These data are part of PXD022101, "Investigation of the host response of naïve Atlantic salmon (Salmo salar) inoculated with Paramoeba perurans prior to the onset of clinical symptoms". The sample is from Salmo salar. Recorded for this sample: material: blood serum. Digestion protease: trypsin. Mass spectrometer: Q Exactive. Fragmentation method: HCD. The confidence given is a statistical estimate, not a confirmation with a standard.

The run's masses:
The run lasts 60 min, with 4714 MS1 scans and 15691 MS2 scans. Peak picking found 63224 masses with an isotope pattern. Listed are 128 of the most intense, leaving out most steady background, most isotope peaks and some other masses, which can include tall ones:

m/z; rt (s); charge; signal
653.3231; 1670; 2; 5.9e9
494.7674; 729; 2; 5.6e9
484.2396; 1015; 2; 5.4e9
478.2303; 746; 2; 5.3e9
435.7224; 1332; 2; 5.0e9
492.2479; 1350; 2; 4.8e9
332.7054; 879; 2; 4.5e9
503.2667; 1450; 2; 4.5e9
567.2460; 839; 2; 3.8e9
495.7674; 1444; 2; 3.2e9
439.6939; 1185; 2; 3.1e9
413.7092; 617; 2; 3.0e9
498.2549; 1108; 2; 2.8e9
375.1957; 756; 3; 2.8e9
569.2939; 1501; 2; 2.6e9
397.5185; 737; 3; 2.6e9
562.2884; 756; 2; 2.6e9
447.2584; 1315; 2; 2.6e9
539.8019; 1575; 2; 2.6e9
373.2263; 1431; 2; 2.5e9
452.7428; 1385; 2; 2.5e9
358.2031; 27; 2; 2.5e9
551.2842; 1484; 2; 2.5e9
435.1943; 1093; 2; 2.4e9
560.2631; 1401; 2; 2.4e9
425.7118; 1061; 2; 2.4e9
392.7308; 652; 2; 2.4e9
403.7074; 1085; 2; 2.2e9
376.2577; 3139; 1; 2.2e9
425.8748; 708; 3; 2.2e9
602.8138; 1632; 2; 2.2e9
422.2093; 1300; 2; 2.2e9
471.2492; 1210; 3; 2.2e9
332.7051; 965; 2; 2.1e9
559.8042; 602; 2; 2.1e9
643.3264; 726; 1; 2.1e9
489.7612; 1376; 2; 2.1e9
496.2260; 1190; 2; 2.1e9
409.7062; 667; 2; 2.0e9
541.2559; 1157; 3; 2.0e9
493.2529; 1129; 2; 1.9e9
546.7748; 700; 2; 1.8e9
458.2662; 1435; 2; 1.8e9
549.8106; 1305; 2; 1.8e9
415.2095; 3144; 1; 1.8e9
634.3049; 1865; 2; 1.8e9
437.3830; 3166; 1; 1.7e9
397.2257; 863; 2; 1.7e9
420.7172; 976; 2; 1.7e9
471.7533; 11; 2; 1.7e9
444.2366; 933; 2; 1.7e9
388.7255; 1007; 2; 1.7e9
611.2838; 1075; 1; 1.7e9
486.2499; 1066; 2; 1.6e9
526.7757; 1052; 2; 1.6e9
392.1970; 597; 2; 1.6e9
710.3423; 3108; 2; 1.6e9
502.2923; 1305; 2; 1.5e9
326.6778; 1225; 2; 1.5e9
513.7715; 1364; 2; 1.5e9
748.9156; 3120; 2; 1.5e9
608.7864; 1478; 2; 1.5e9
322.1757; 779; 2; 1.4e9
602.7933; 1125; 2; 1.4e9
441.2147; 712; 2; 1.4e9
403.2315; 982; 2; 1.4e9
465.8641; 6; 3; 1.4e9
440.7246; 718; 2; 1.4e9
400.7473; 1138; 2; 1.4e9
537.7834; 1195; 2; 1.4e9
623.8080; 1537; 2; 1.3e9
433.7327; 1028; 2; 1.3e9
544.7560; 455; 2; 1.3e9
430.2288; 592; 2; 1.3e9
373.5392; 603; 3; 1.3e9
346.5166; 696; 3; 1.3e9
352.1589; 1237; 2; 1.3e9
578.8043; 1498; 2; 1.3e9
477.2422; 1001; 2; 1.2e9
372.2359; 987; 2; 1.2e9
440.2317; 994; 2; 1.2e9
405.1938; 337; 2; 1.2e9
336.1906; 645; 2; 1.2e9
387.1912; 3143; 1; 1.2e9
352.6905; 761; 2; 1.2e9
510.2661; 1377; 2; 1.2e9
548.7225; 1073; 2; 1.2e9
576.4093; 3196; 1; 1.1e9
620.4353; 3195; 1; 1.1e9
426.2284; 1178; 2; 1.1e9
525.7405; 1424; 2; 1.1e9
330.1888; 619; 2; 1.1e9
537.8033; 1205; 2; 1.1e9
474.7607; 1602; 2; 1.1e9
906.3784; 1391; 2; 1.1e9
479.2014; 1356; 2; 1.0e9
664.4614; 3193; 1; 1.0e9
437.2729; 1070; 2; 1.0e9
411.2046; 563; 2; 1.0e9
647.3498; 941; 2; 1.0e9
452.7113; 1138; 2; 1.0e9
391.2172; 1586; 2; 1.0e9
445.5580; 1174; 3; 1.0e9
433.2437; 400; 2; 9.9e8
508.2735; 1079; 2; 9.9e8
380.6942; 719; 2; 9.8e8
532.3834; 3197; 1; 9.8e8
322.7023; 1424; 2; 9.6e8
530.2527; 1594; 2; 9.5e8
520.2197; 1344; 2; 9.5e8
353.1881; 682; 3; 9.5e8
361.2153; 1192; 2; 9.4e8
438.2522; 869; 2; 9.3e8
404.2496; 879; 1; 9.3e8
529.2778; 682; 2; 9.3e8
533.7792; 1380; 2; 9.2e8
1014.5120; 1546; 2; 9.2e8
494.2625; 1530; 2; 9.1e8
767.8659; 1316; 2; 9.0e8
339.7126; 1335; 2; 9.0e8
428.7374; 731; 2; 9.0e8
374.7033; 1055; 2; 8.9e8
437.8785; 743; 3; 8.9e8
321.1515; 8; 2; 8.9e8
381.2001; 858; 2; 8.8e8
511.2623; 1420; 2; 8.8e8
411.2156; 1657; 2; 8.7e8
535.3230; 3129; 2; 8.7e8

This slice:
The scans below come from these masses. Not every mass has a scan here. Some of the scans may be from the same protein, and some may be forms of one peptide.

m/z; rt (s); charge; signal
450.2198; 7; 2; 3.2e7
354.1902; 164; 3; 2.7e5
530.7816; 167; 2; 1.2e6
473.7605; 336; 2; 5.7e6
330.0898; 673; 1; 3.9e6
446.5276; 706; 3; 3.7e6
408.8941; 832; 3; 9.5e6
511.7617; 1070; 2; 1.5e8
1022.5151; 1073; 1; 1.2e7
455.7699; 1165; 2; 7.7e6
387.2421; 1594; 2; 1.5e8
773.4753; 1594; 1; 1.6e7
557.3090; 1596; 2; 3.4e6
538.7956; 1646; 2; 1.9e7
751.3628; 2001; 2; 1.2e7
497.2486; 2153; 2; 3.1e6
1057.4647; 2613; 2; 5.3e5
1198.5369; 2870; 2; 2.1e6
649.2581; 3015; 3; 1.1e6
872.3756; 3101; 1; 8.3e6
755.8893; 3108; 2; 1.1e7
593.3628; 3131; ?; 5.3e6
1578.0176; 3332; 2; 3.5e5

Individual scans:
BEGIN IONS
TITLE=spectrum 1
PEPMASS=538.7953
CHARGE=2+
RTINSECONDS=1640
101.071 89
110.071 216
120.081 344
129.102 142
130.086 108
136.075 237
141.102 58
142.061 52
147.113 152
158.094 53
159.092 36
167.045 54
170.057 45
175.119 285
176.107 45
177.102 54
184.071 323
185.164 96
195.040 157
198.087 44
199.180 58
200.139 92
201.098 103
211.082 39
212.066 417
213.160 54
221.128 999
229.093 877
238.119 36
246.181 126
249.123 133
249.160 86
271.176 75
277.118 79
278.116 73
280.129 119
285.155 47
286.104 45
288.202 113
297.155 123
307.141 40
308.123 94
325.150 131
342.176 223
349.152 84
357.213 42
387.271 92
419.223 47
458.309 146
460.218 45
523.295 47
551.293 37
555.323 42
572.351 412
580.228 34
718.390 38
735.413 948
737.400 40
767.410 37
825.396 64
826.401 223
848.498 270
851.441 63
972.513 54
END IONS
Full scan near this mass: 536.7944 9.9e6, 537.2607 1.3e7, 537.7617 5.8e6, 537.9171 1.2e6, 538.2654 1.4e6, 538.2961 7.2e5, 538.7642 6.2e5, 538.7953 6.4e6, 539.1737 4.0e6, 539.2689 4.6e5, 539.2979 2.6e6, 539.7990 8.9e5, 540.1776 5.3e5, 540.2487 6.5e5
Marked peaks: y1 +R = 175.119 | y2 +I = 288.202 | y3 +V = 387.271 | y4 +A = 458.309 | y5 +N = 572.351 | y6 +Y = 735.413 | y7 +I = 848.498 | b2 +NN = 229.093 | b3 +I = 342.176 | y1-NH3 = 158.094 | y2-NH3 = 271.176 | y5-NH3 = 555.323 | y6-NH3 = 718.390 | b2-H2O = 211.082 | b2-NH3 = 212.066 | b3-NH3 = 325.150 | a2 = 201.098 | VI-CO internal = 185.164 | VI internal = 213.160 | NAV internal = 285.155 | YNA internal = 349.152 | Imm-Y = 136.075
Proposed peptides:
* NNIYNAVIR (0.99)

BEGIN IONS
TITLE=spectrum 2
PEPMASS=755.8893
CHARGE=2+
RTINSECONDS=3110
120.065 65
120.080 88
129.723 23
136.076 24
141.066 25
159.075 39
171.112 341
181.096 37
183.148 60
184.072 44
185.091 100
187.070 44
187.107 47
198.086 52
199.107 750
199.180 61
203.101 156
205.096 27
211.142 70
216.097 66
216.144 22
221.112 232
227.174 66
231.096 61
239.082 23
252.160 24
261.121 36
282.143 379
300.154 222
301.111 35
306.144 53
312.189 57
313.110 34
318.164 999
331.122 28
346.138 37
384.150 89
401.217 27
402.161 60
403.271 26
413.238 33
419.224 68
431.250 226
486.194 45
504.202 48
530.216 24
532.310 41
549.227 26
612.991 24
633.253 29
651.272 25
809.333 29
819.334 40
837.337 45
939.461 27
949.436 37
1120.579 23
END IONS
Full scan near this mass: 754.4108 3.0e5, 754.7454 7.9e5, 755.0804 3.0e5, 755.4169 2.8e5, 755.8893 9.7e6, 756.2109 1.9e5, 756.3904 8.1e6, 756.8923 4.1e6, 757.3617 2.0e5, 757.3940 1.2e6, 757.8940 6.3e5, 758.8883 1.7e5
Marked peaks: y1 +T = 120.065 | y2 +T = 221.112 | y3 +P = 318.164 | y4 +L = 431.250 | b2 +AD = 187.070 | b3 +N = 301.111 | b4 +T = 402.161 | b5 +F = 549.227 | y2-H2O = 203.101 | y3-H2O = 300.154 | y4-H2O = 413.238 | b4-H2O = 384.150 | b6-NH3 = 633.253 | b8-NH3 = 837.337 | b9-H2O = 949.436 | a2 = 159.075 | PT-CO internal = 171.112 | PT-H2O internal = 181.096 | LP-CO internal = 183.148 | NT-H2O internal = 198.086 | PT internal = 199.107 | LI-CO internal = 199.180 | GF internal = 205.096 | LP internal = 211.142 | NT internal = 216.097 | LI internal = 227.174 | FTG internal = 306.144 | LPT internal = 312.189 | DNT-H2O internal = 313.110 | DNT internal = 331.122 | TGFL internal = 419.224 | Imm-F = 120.080
Proposed peptides:
* ADNTFTGFLILPTT (0.99)

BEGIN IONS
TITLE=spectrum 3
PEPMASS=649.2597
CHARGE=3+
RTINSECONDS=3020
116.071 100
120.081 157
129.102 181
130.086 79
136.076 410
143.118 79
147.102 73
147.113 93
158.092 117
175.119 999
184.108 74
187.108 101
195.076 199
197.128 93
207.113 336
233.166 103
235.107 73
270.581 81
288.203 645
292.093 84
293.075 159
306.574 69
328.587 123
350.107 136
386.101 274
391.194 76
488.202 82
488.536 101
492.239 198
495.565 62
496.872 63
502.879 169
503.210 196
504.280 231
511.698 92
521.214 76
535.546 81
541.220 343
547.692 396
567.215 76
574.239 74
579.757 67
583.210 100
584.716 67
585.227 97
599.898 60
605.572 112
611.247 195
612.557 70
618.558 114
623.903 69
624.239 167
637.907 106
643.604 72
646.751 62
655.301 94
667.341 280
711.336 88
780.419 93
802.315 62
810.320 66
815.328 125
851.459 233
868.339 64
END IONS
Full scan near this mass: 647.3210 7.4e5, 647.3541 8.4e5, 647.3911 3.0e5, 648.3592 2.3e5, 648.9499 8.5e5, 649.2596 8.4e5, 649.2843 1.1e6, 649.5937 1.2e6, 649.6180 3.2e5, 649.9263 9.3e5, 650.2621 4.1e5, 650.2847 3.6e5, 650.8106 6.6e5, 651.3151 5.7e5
Marked peaks: y1 +R = 175.119 | y3 +TD = 391.194 | y4 +T = 492.239 | y5 +Y = 655.301 | y6 +C[Carbamidomethyl] = 815.328 | y13²⁺ = 810.320 | y15³⁺ +PD = 611.247 | y1-NH3 = 158.092 | y8-NH3²⁺ = 541.220 | b2-NH3 = 195.076 | a2 = 184.108 | Imm-Y = 136.076
Proposed peptides:
* NPDNDVNGPWC[Carbamidomethyl]YTTDR and a sodium ion in place of a proton (+21.982 Da), position not fixed by the fragments (0.40)
* none of these (0.60)

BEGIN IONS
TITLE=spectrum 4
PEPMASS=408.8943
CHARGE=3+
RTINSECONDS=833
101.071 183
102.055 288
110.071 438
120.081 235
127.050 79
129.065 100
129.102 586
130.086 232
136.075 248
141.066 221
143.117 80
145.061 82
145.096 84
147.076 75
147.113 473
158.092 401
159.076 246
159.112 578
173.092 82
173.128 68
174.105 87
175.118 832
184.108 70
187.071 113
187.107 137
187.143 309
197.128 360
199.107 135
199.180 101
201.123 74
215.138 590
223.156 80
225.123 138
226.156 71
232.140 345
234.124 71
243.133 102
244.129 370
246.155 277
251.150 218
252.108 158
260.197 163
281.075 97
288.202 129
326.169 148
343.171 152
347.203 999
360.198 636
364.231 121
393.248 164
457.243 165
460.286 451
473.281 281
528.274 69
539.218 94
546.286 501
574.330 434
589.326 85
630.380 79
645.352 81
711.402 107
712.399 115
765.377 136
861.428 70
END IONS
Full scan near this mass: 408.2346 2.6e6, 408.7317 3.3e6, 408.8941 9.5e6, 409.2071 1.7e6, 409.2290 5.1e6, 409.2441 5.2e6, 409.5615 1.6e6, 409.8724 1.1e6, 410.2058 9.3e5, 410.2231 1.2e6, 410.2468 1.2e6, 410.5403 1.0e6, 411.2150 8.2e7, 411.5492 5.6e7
Marked peaks: y1 +R = 175.118 | y2 +A = 246.155 | y3 +T = 347.203 | y3²⁺ = 174.105 | y4 +I = 460.286 | y5 +E = 589.326 | y8 +NTG = 861.428 | b3 +IIH = 364.231 | b7 = 765.377 | y1-NH3 = 158.092 | a2 = 199.180 | Imm-E = 102.055 | Imm-H = 110.071
Proposed peptides:
* IIHNTGEITAR (0.98)

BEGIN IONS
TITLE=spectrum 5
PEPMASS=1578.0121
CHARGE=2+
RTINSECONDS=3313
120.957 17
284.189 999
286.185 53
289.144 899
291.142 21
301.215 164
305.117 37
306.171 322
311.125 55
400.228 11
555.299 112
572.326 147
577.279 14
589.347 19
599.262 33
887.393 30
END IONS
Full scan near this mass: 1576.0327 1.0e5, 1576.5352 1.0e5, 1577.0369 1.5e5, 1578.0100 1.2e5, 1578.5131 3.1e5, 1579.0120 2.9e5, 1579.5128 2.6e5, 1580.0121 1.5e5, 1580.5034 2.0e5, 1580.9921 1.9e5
Marked peaks: no assignments
Proposed peptides: no reliable match

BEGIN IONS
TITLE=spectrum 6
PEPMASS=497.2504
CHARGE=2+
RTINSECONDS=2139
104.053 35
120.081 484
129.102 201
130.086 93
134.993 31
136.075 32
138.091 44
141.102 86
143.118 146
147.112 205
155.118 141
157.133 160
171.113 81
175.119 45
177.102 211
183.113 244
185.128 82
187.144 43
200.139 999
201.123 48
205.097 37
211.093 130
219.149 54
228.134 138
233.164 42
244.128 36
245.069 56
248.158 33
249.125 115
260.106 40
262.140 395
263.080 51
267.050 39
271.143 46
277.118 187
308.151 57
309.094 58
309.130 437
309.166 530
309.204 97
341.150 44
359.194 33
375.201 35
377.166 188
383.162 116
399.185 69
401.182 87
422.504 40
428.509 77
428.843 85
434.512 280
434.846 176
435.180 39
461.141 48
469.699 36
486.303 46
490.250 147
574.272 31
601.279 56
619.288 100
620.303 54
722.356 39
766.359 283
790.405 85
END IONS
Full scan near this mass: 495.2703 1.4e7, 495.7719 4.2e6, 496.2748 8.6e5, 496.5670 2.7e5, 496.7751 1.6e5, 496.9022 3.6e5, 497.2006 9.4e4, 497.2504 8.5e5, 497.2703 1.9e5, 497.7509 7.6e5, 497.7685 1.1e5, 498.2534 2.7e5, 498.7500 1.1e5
Marked peaks: y1 +K = 147.112 | y2 +D = 262.140 | y3 +D = 377.166 | y4 +I = 490.250 | y5 +E = 619.288 | y6 +F = 766.359 | b2 +NL = 228.134 | b3 +F = 375.201 | y1-H2O = 129.102 | y1-NH3 = 130.086 | y2-H2O = 244.128 | y5-H2O = 601.279 | a2 = 200.139 | Imm-F = 120.081
Proposed peptides:
* NLFEIDDK (0.90)

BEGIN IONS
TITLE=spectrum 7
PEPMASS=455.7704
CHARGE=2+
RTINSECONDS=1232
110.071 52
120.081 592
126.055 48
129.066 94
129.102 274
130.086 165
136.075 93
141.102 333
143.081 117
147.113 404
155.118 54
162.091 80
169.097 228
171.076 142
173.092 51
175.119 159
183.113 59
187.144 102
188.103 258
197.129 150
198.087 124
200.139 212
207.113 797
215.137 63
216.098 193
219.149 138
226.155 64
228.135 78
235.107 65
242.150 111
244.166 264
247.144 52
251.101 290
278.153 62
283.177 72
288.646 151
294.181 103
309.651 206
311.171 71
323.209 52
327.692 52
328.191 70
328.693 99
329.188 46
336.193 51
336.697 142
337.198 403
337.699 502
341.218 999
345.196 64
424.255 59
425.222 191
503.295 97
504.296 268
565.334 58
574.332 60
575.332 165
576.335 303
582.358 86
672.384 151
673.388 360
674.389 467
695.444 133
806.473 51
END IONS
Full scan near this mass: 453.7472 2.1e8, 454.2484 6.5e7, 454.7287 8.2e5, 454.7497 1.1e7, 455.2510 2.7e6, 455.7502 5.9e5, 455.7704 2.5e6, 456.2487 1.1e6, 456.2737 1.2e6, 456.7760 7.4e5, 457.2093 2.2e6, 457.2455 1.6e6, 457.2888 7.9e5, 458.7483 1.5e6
Marked peaks: y1 +K = 147.113 | y2 +P = 244.166 | y3 +P = 341.218 | y5 +QL = 582.358 | y6 +I = 695.444 | b2 +NT = 216.098 | y1-H2O = 129.102 | y1-NH3 = 130.086 | y2-H2O = 226.155 | y3-H2O = 323.209 | y5-NH3 = 565.334 | b2-H2O = 198.087 | b3-H2O = 311.171 | a2 = 188.103
Proposed peptides:
* NTIQLPPK (0.99)

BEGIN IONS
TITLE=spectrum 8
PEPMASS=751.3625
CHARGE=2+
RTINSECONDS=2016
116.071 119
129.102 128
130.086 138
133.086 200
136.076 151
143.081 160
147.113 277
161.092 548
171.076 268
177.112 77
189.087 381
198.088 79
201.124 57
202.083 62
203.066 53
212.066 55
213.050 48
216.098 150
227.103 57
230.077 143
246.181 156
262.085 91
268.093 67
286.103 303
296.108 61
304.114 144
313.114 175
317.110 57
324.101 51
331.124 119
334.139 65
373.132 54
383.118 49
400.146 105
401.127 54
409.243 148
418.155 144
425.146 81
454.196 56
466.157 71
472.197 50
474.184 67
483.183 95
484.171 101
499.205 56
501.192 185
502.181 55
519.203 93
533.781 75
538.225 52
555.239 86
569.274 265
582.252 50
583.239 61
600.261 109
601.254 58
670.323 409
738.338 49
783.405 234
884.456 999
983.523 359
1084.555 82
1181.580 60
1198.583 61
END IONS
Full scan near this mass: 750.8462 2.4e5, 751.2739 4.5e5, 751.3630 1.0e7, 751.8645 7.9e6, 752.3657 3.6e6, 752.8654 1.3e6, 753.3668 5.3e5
Marked peaks: no assignments
Proposed peptides: unidentified

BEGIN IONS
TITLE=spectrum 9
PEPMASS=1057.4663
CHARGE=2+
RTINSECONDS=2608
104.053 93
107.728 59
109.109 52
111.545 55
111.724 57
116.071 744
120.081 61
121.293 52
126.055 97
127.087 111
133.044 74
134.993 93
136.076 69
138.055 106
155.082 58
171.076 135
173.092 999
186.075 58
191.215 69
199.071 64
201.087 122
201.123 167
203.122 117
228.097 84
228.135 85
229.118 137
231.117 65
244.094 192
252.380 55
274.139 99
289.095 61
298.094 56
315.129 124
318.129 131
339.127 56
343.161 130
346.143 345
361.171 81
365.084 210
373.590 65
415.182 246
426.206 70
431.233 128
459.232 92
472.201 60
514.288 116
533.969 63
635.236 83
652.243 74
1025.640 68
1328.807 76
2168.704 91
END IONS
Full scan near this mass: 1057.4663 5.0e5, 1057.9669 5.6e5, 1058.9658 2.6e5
Marked peaks: y1 +P = 116.071 | y2 +G = 173.092 | y3 +T = 274.139 | y4 +S = 361.171 | b2 +MV = 231.117 | b3 +D = 346.143 | b4 +I = 459.232 | y2-H2O = 155.082 | y4-H2O = 343.161 | y5-H2O = 472.201 | a2 = 203.122 | a4 = 431.233 | EA internal = 201.087 | DI-CO internal = 201.123 | IN internal = 228.135 | DI internal = 229.118 | NE internal = 244.094 | NEA internal = 315.129 | EST internal = 318.129 | Imm-M = 104.053 | Imm-Y = 136.076
Proposed peptides:
* MVDINSELASSYNEAESTGP (0.90)

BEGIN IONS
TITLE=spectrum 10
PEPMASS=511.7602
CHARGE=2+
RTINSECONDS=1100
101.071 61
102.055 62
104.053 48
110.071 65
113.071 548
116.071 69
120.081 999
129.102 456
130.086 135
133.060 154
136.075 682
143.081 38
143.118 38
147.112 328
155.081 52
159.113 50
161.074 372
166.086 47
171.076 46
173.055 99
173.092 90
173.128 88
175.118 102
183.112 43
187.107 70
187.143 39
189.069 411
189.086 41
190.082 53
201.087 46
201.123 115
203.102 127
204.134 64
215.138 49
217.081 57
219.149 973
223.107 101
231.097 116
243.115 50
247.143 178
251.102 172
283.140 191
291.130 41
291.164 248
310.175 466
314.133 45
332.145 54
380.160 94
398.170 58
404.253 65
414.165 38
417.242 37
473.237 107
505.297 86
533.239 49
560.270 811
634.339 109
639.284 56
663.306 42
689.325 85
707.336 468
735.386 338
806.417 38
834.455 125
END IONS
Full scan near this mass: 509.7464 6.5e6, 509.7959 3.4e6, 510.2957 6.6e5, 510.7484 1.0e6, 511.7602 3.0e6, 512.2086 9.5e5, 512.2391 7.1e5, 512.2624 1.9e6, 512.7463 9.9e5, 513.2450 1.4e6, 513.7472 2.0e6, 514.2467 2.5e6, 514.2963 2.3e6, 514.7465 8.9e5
Marked peaks: y1 +K = 147.112 | y2 +G = 204.134 | y3 +S = 291.164 | y4 +I = 404.253 | y5 +T = 505.297 | y6 +E = 634.339 | y7 +T = 735.386 | y8 +V = 834.455 | b2 +GM = 189.069 | y1-H2O = 129.102 | y1-NH3 = 130.086 | y2-NH3 = 187.107 | a2 = 161.074 | TET-H2O internal = 314.133 | TET internal = 332.145 | Imm-E = 102.055 | Imm-M = 104.053
Proposed peptides:
* GMVTETISGK (0.99)

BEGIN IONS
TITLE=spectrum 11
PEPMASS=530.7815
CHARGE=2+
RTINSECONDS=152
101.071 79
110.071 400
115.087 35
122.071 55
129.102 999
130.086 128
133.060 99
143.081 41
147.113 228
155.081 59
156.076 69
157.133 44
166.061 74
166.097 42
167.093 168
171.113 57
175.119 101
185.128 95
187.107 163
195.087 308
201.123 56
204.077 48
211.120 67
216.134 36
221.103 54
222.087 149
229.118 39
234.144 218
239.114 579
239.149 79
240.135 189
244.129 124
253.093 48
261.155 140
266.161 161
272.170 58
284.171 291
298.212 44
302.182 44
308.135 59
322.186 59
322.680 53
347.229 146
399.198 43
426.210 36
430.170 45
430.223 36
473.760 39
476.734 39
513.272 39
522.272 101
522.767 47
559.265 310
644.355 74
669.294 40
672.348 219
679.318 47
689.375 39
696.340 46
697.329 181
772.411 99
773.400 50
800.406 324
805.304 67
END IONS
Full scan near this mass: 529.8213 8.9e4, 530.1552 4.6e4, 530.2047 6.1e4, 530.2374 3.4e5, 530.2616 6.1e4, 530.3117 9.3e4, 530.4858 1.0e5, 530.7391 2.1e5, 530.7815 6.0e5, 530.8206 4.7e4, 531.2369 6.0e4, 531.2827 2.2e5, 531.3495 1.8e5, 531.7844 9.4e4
Marked peaks: y1 +N = 133.060 | y2 +K = 261.155 | b3 +RIC[Carbamidomethyl] = 430.223 | b4 +E = 559.265 | b5 +I = 672.348 | b6 +Q = 800.406 | y2-NH3 = 244.129 | a5 = 644.355 | a6 = 772.411 | prec-NH3²⁺ = 522.272 | Imm-Q = 101.071
Proposed peptides:
* RIC[Carbamidomethyl]EIQKN (0.95)

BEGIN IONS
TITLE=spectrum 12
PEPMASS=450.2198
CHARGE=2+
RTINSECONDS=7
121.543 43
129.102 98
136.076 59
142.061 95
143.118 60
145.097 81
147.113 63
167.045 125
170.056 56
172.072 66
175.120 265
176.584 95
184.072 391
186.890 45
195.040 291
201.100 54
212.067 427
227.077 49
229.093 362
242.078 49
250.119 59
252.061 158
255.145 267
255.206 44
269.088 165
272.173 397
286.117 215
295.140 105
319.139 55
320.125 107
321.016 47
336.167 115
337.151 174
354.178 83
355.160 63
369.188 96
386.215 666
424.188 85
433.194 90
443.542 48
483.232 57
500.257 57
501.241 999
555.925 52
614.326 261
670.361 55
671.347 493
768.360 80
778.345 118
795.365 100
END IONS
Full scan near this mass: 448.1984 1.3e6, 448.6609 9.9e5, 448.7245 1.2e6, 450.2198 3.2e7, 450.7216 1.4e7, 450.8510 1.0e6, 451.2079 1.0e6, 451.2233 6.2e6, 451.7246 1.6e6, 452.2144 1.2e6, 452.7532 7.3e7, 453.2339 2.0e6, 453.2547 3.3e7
Marked peaks: y1 +R = 175.120 | y2 +P = 272.173 | y3 +N = 386.215 | y4 +D = 501.241 | y5 +I = 614.326 | y6 +G = 671.347 | b2 +NN = 229.093 | b3 +G = 286.117 | y2-NH3 = 255.145 | y3-NH3 = 369.188 | y4-H2O = 483.232 | y7-NH3 = 768.360 | b2-NH3 = 212.067 | b3-NH3 = 269.088 | a2 = 201.100 | NG internal = 172.072
Proposed peptides:
* NNGIDNPR (0.99)

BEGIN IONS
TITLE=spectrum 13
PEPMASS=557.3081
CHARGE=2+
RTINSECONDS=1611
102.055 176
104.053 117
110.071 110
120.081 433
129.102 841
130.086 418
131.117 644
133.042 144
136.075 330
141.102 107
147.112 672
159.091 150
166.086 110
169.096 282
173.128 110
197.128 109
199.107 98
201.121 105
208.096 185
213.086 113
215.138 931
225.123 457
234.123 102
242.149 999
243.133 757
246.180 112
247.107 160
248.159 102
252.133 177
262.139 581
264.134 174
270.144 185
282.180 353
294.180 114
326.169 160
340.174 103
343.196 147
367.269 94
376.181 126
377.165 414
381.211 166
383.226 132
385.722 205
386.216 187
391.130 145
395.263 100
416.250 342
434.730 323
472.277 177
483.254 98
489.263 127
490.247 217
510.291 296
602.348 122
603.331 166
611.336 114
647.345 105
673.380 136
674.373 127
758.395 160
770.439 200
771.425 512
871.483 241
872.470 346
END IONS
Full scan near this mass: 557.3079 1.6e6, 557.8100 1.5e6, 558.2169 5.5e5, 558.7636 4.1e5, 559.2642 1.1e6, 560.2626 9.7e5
Marked peaks: y1 +K = 147.112 | y2 +D = 262.139 | y3 +N[Deamidated] = 377.165 | y4 +I = 490.247 | y5 +L = 603.331 | y6 +A = 674.373 | y7 +P = 771.425 | y7²⁺ = 386.216 | y8 +T = 872.470 | b2 +LQ = 242.149 | b3 +T = 343.196 | y1-H2O = 129.102 | y1-NH3 = 130.086 | b2-NH3 = 225.123 | b3-NH3 = 326.169 | TPA-H2O internal = 252.133 | TPA internal = 270.144 | PAL internal = 282.180 | TPAL internal = 383.226 | PALI internal = 395.263 | PALIN[Deamidated] internal = 510.291
Proposed peptides:
* LQTPALIN[Deamidated]DK (0.95)

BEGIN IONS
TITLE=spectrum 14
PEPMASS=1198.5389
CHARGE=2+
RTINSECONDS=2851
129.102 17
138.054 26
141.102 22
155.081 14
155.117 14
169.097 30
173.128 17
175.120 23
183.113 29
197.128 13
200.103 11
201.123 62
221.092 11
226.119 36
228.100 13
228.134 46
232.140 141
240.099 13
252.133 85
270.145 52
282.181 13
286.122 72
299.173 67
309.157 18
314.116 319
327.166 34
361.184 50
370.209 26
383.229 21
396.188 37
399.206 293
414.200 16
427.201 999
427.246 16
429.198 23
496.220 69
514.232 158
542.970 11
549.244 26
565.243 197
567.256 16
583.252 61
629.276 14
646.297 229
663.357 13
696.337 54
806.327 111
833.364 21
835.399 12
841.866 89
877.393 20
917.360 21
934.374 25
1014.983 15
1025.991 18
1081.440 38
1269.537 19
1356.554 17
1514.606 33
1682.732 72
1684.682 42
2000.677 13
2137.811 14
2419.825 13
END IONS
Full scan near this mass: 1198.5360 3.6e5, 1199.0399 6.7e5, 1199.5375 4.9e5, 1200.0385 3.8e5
Marked peaks: y1 +R = 175.120 | y2 +G = 232.140 | y3 +E = 361.184 | y5 +GM = 549.244 | y6 +P = 646.297 | y7 +C[Carbamidomethyl] = 806.327 | y11 = 1269.537 | y12 +S = 1356.554 | y16 = 1682.732 | y16²⁺ = 841.866 | b3 +C[Pyro-carbamidomethyl]AV = 314.116 | b4 +I = 427.201 | b5 +S = 514.232 | y6-NH3 = 629.276 | y8-NH3 = 917.360 | b5-H2O = 496.220 | b6-H2O = 583.252 | b7-H2O = 696.337 | a3 = 286.122 | a4 = 399.206 | PA-CO internal = 141.102 | PG internal = 155.081 | PA internal = 169.097 | IS-CO internal = 173.128 | IS-H2O internal = 183.113 | IS internal = 201.123 | PAG internal = 226.119 | IPA internal = 282.181 | PAGT internal = 327.166 | PAGTS internal = 414.200
Proposed peptides:
* C[Pyro-carbamidomethyl]AVISSIPAGTSSTFQC[Carbamidomethyl]PGMEGR (0.70)
* none of these (0.30)

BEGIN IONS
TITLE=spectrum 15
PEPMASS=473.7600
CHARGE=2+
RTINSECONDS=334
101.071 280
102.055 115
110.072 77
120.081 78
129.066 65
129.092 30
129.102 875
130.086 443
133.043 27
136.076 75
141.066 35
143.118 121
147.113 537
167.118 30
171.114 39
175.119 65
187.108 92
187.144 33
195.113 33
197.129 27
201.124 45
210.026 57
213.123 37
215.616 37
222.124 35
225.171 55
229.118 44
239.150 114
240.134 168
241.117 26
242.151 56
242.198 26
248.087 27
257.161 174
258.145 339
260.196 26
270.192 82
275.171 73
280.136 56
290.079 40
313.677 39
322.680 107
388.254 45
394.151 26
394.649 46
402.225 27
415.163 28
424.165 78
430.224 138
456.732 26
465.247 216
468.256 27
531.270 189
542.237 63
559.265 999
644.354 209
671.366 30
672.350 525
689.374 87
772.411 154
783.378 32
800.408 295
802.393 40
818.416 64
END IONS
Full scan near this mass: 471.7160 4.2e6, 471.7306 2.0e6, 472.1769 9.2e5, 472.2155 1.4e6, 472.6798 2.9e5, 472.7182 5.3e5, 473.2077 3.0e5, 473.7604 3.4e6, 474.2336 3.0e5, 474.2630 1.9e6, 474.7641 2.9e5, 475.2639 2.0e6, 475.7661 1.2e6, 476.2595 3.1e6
Relative to scan 11, this peptide measures about 114.04 Da lighter. The peaks in common include that scan's b3, b4, b5 and b6. Moved by the same mass: that scan's y2 to 147.113 (y1 here).
Marked peaks: y1 +K = 147.113 | y2 +Q = 275.171 | y3 +I = 388.254 | b2 +RI = 270.192 | b3 +C[Carbamidomethyl] = 430.224 | b4 +E = 559.265 | b4²⁺ = 280.136 | b5 +I = 672.350 | b6 +Q = 800.408 | y1-H2O = 129.102 | y1-NH3 = 130.086 | y2-H2O = 257.161 | y2-NH3 = 258.145 | b4-NH3 = 542.237 | b6-NH3 = 783.378 | a2 = 242.198 | a3 = 402.225 | a4 = 531.270 | a5 = 644.354 | a6 = 772.411 | prec-NH3²⁺ = 465.247 | IQ internal = 242.151 | C[Carbamidomethyl]E internal = 290.079 | Imm-Q = 101.071 | Imm-E = 102.055 | Imm-C(cam) = 133.043
Proposed peptides:
* RIC[Carbamidomethyl]EIQK (0.99)

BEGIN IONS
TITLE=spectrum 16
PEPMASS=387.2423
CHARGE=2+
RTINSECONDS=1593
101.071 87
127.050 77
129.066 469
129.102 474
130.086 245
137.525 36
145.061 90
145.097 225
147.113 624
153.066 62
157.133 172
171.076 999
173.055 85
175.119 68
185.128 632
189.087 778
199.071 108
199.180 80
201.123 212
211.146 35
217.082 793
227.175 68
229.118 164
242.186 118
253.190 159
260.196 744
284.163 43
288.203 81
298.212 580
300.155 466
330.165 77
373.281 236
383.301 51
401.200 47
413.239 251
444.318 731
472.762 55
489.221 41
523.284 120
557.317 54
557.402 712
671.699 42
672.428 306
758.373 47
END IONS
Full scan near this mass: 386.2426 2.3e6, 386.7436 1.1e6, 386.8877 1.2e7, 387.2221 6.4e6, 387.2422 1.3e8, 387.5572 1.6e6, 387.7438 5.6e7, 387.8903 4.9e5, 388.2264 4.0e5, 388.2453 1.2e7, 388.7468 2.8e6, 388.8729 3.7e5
Marked peaks: y1 +K = 147.113 | y2 +L = 260.196 | y3 +L = 373.281 | y4 +A = 444.318 | y5 +I = 557.402 | y6 +D = 672.428 | b2 +TD = 217.082 | b3 +I = 330.165 | b4 +A = 401.200 | y1-H2O = 129.102 | y1-NH3 = 130.086 | y2-H2O = 242.186 | b2-H2O = 199.071 | a2 = 189.087 | IA-CO internal = 157.133 | IA internal = 185.128 | LL-CO internal = 199.180 | DI-CO internal = 201.123 | LL internal = 227.175 | DI internal = 229.118 | IAL internal = 298.212 | DIA internal = 300.155 | DIAL internal = 413.239
Proposed peptides:
* TDIALLK (0.99)

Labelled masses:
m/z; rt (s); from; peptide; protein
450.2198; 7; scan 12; NNGIDNPR; Uncharacterized protein isoform X1 (A0ABM3DIW4)
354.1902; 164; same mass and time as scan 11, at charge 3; RIC[Carbamidomethyl]EIQKN; AJL2
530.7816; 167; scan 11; RIC[Carbamidomethyl]EIQKN; AJL2
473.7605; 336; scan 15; RIC[Carbamidomethyl]EIQK; AJL2
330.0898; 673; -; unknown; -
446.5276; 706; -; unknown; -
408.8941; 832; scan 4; IIHNTGEITAR; Cadherin-15 (A0A1S3PTJ3)
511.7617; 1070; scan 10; GMVTETISGK; plg
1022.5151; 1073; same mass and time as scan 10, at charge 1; GMVTETISGK; plg
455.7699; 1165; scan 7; NTIQLPPK; C1QB
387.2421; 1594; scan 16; TDIALLK; plg
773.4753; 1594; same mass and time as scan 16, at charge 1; TDIALLK; plg
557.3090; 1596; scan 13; LQTPALIN[Deamidated]DK; plg
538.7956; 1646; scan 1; NNIYNAVIR; Cadherin-15 (A0A1S3PTJ3)
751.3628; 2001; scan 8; unknown; -
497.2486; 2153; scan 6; NLFEIDDK; Cadherin-15 (A0A1S3PTJ3)
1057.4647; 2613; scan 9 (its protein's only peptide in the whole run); MVDINSELASSYNEAESTGP; C4b-binding protein alpha chain isoform X2 (A0A1S3SW38) (rests on one peptide)
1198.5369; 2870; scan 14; C[Pyro-carbamidomethyl]AVISSIPAGTSSTFQC[Carbamidomethyl]PGMEGR (uncertain); Uncharacterized protein isoform X1 (A0ABM3DIW4), if the peptide is right
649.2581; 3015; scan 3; NPDNDVNGPWC[Carbamidomethyl]YTTDR + a sodium ion in place of a proton (+21.982 Da) (site open) (only a guess); plg, if the peptide is right
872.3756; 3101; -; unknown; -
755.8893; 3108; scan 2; ADNTFTGFLILPTT; C1QB
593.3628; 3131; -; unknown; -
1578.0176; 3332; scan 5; unknown; -

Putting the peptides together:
- Scans 1, 4 and 6: 3 peptides of Cadherin-15 (LOC106587258, A0A1S3PTJ3). These scans cover residues 104-111, 439-449 and 461-469 of its 811 residues.
- Scans 2 and 7: 2 peptides of Complement C1q subcomponent subunit B (C1QB, C0HBS7). These scans cover residues 126-133 and 236-249 of its 249 residues.
- Scans 10, 13 and 16: 3 peptides of Plasminogen (plg, A0A1S3S8H0). These scans cover residues 379-388 and 658-674 of its 805 residues. Scan 3 may belong here too.
- Scans 11 and 15: 2 peptides of Lactose-binding lectin l-2 (AJL2, Q800Z5). These scans cover residues 166-173 of its 173 residues.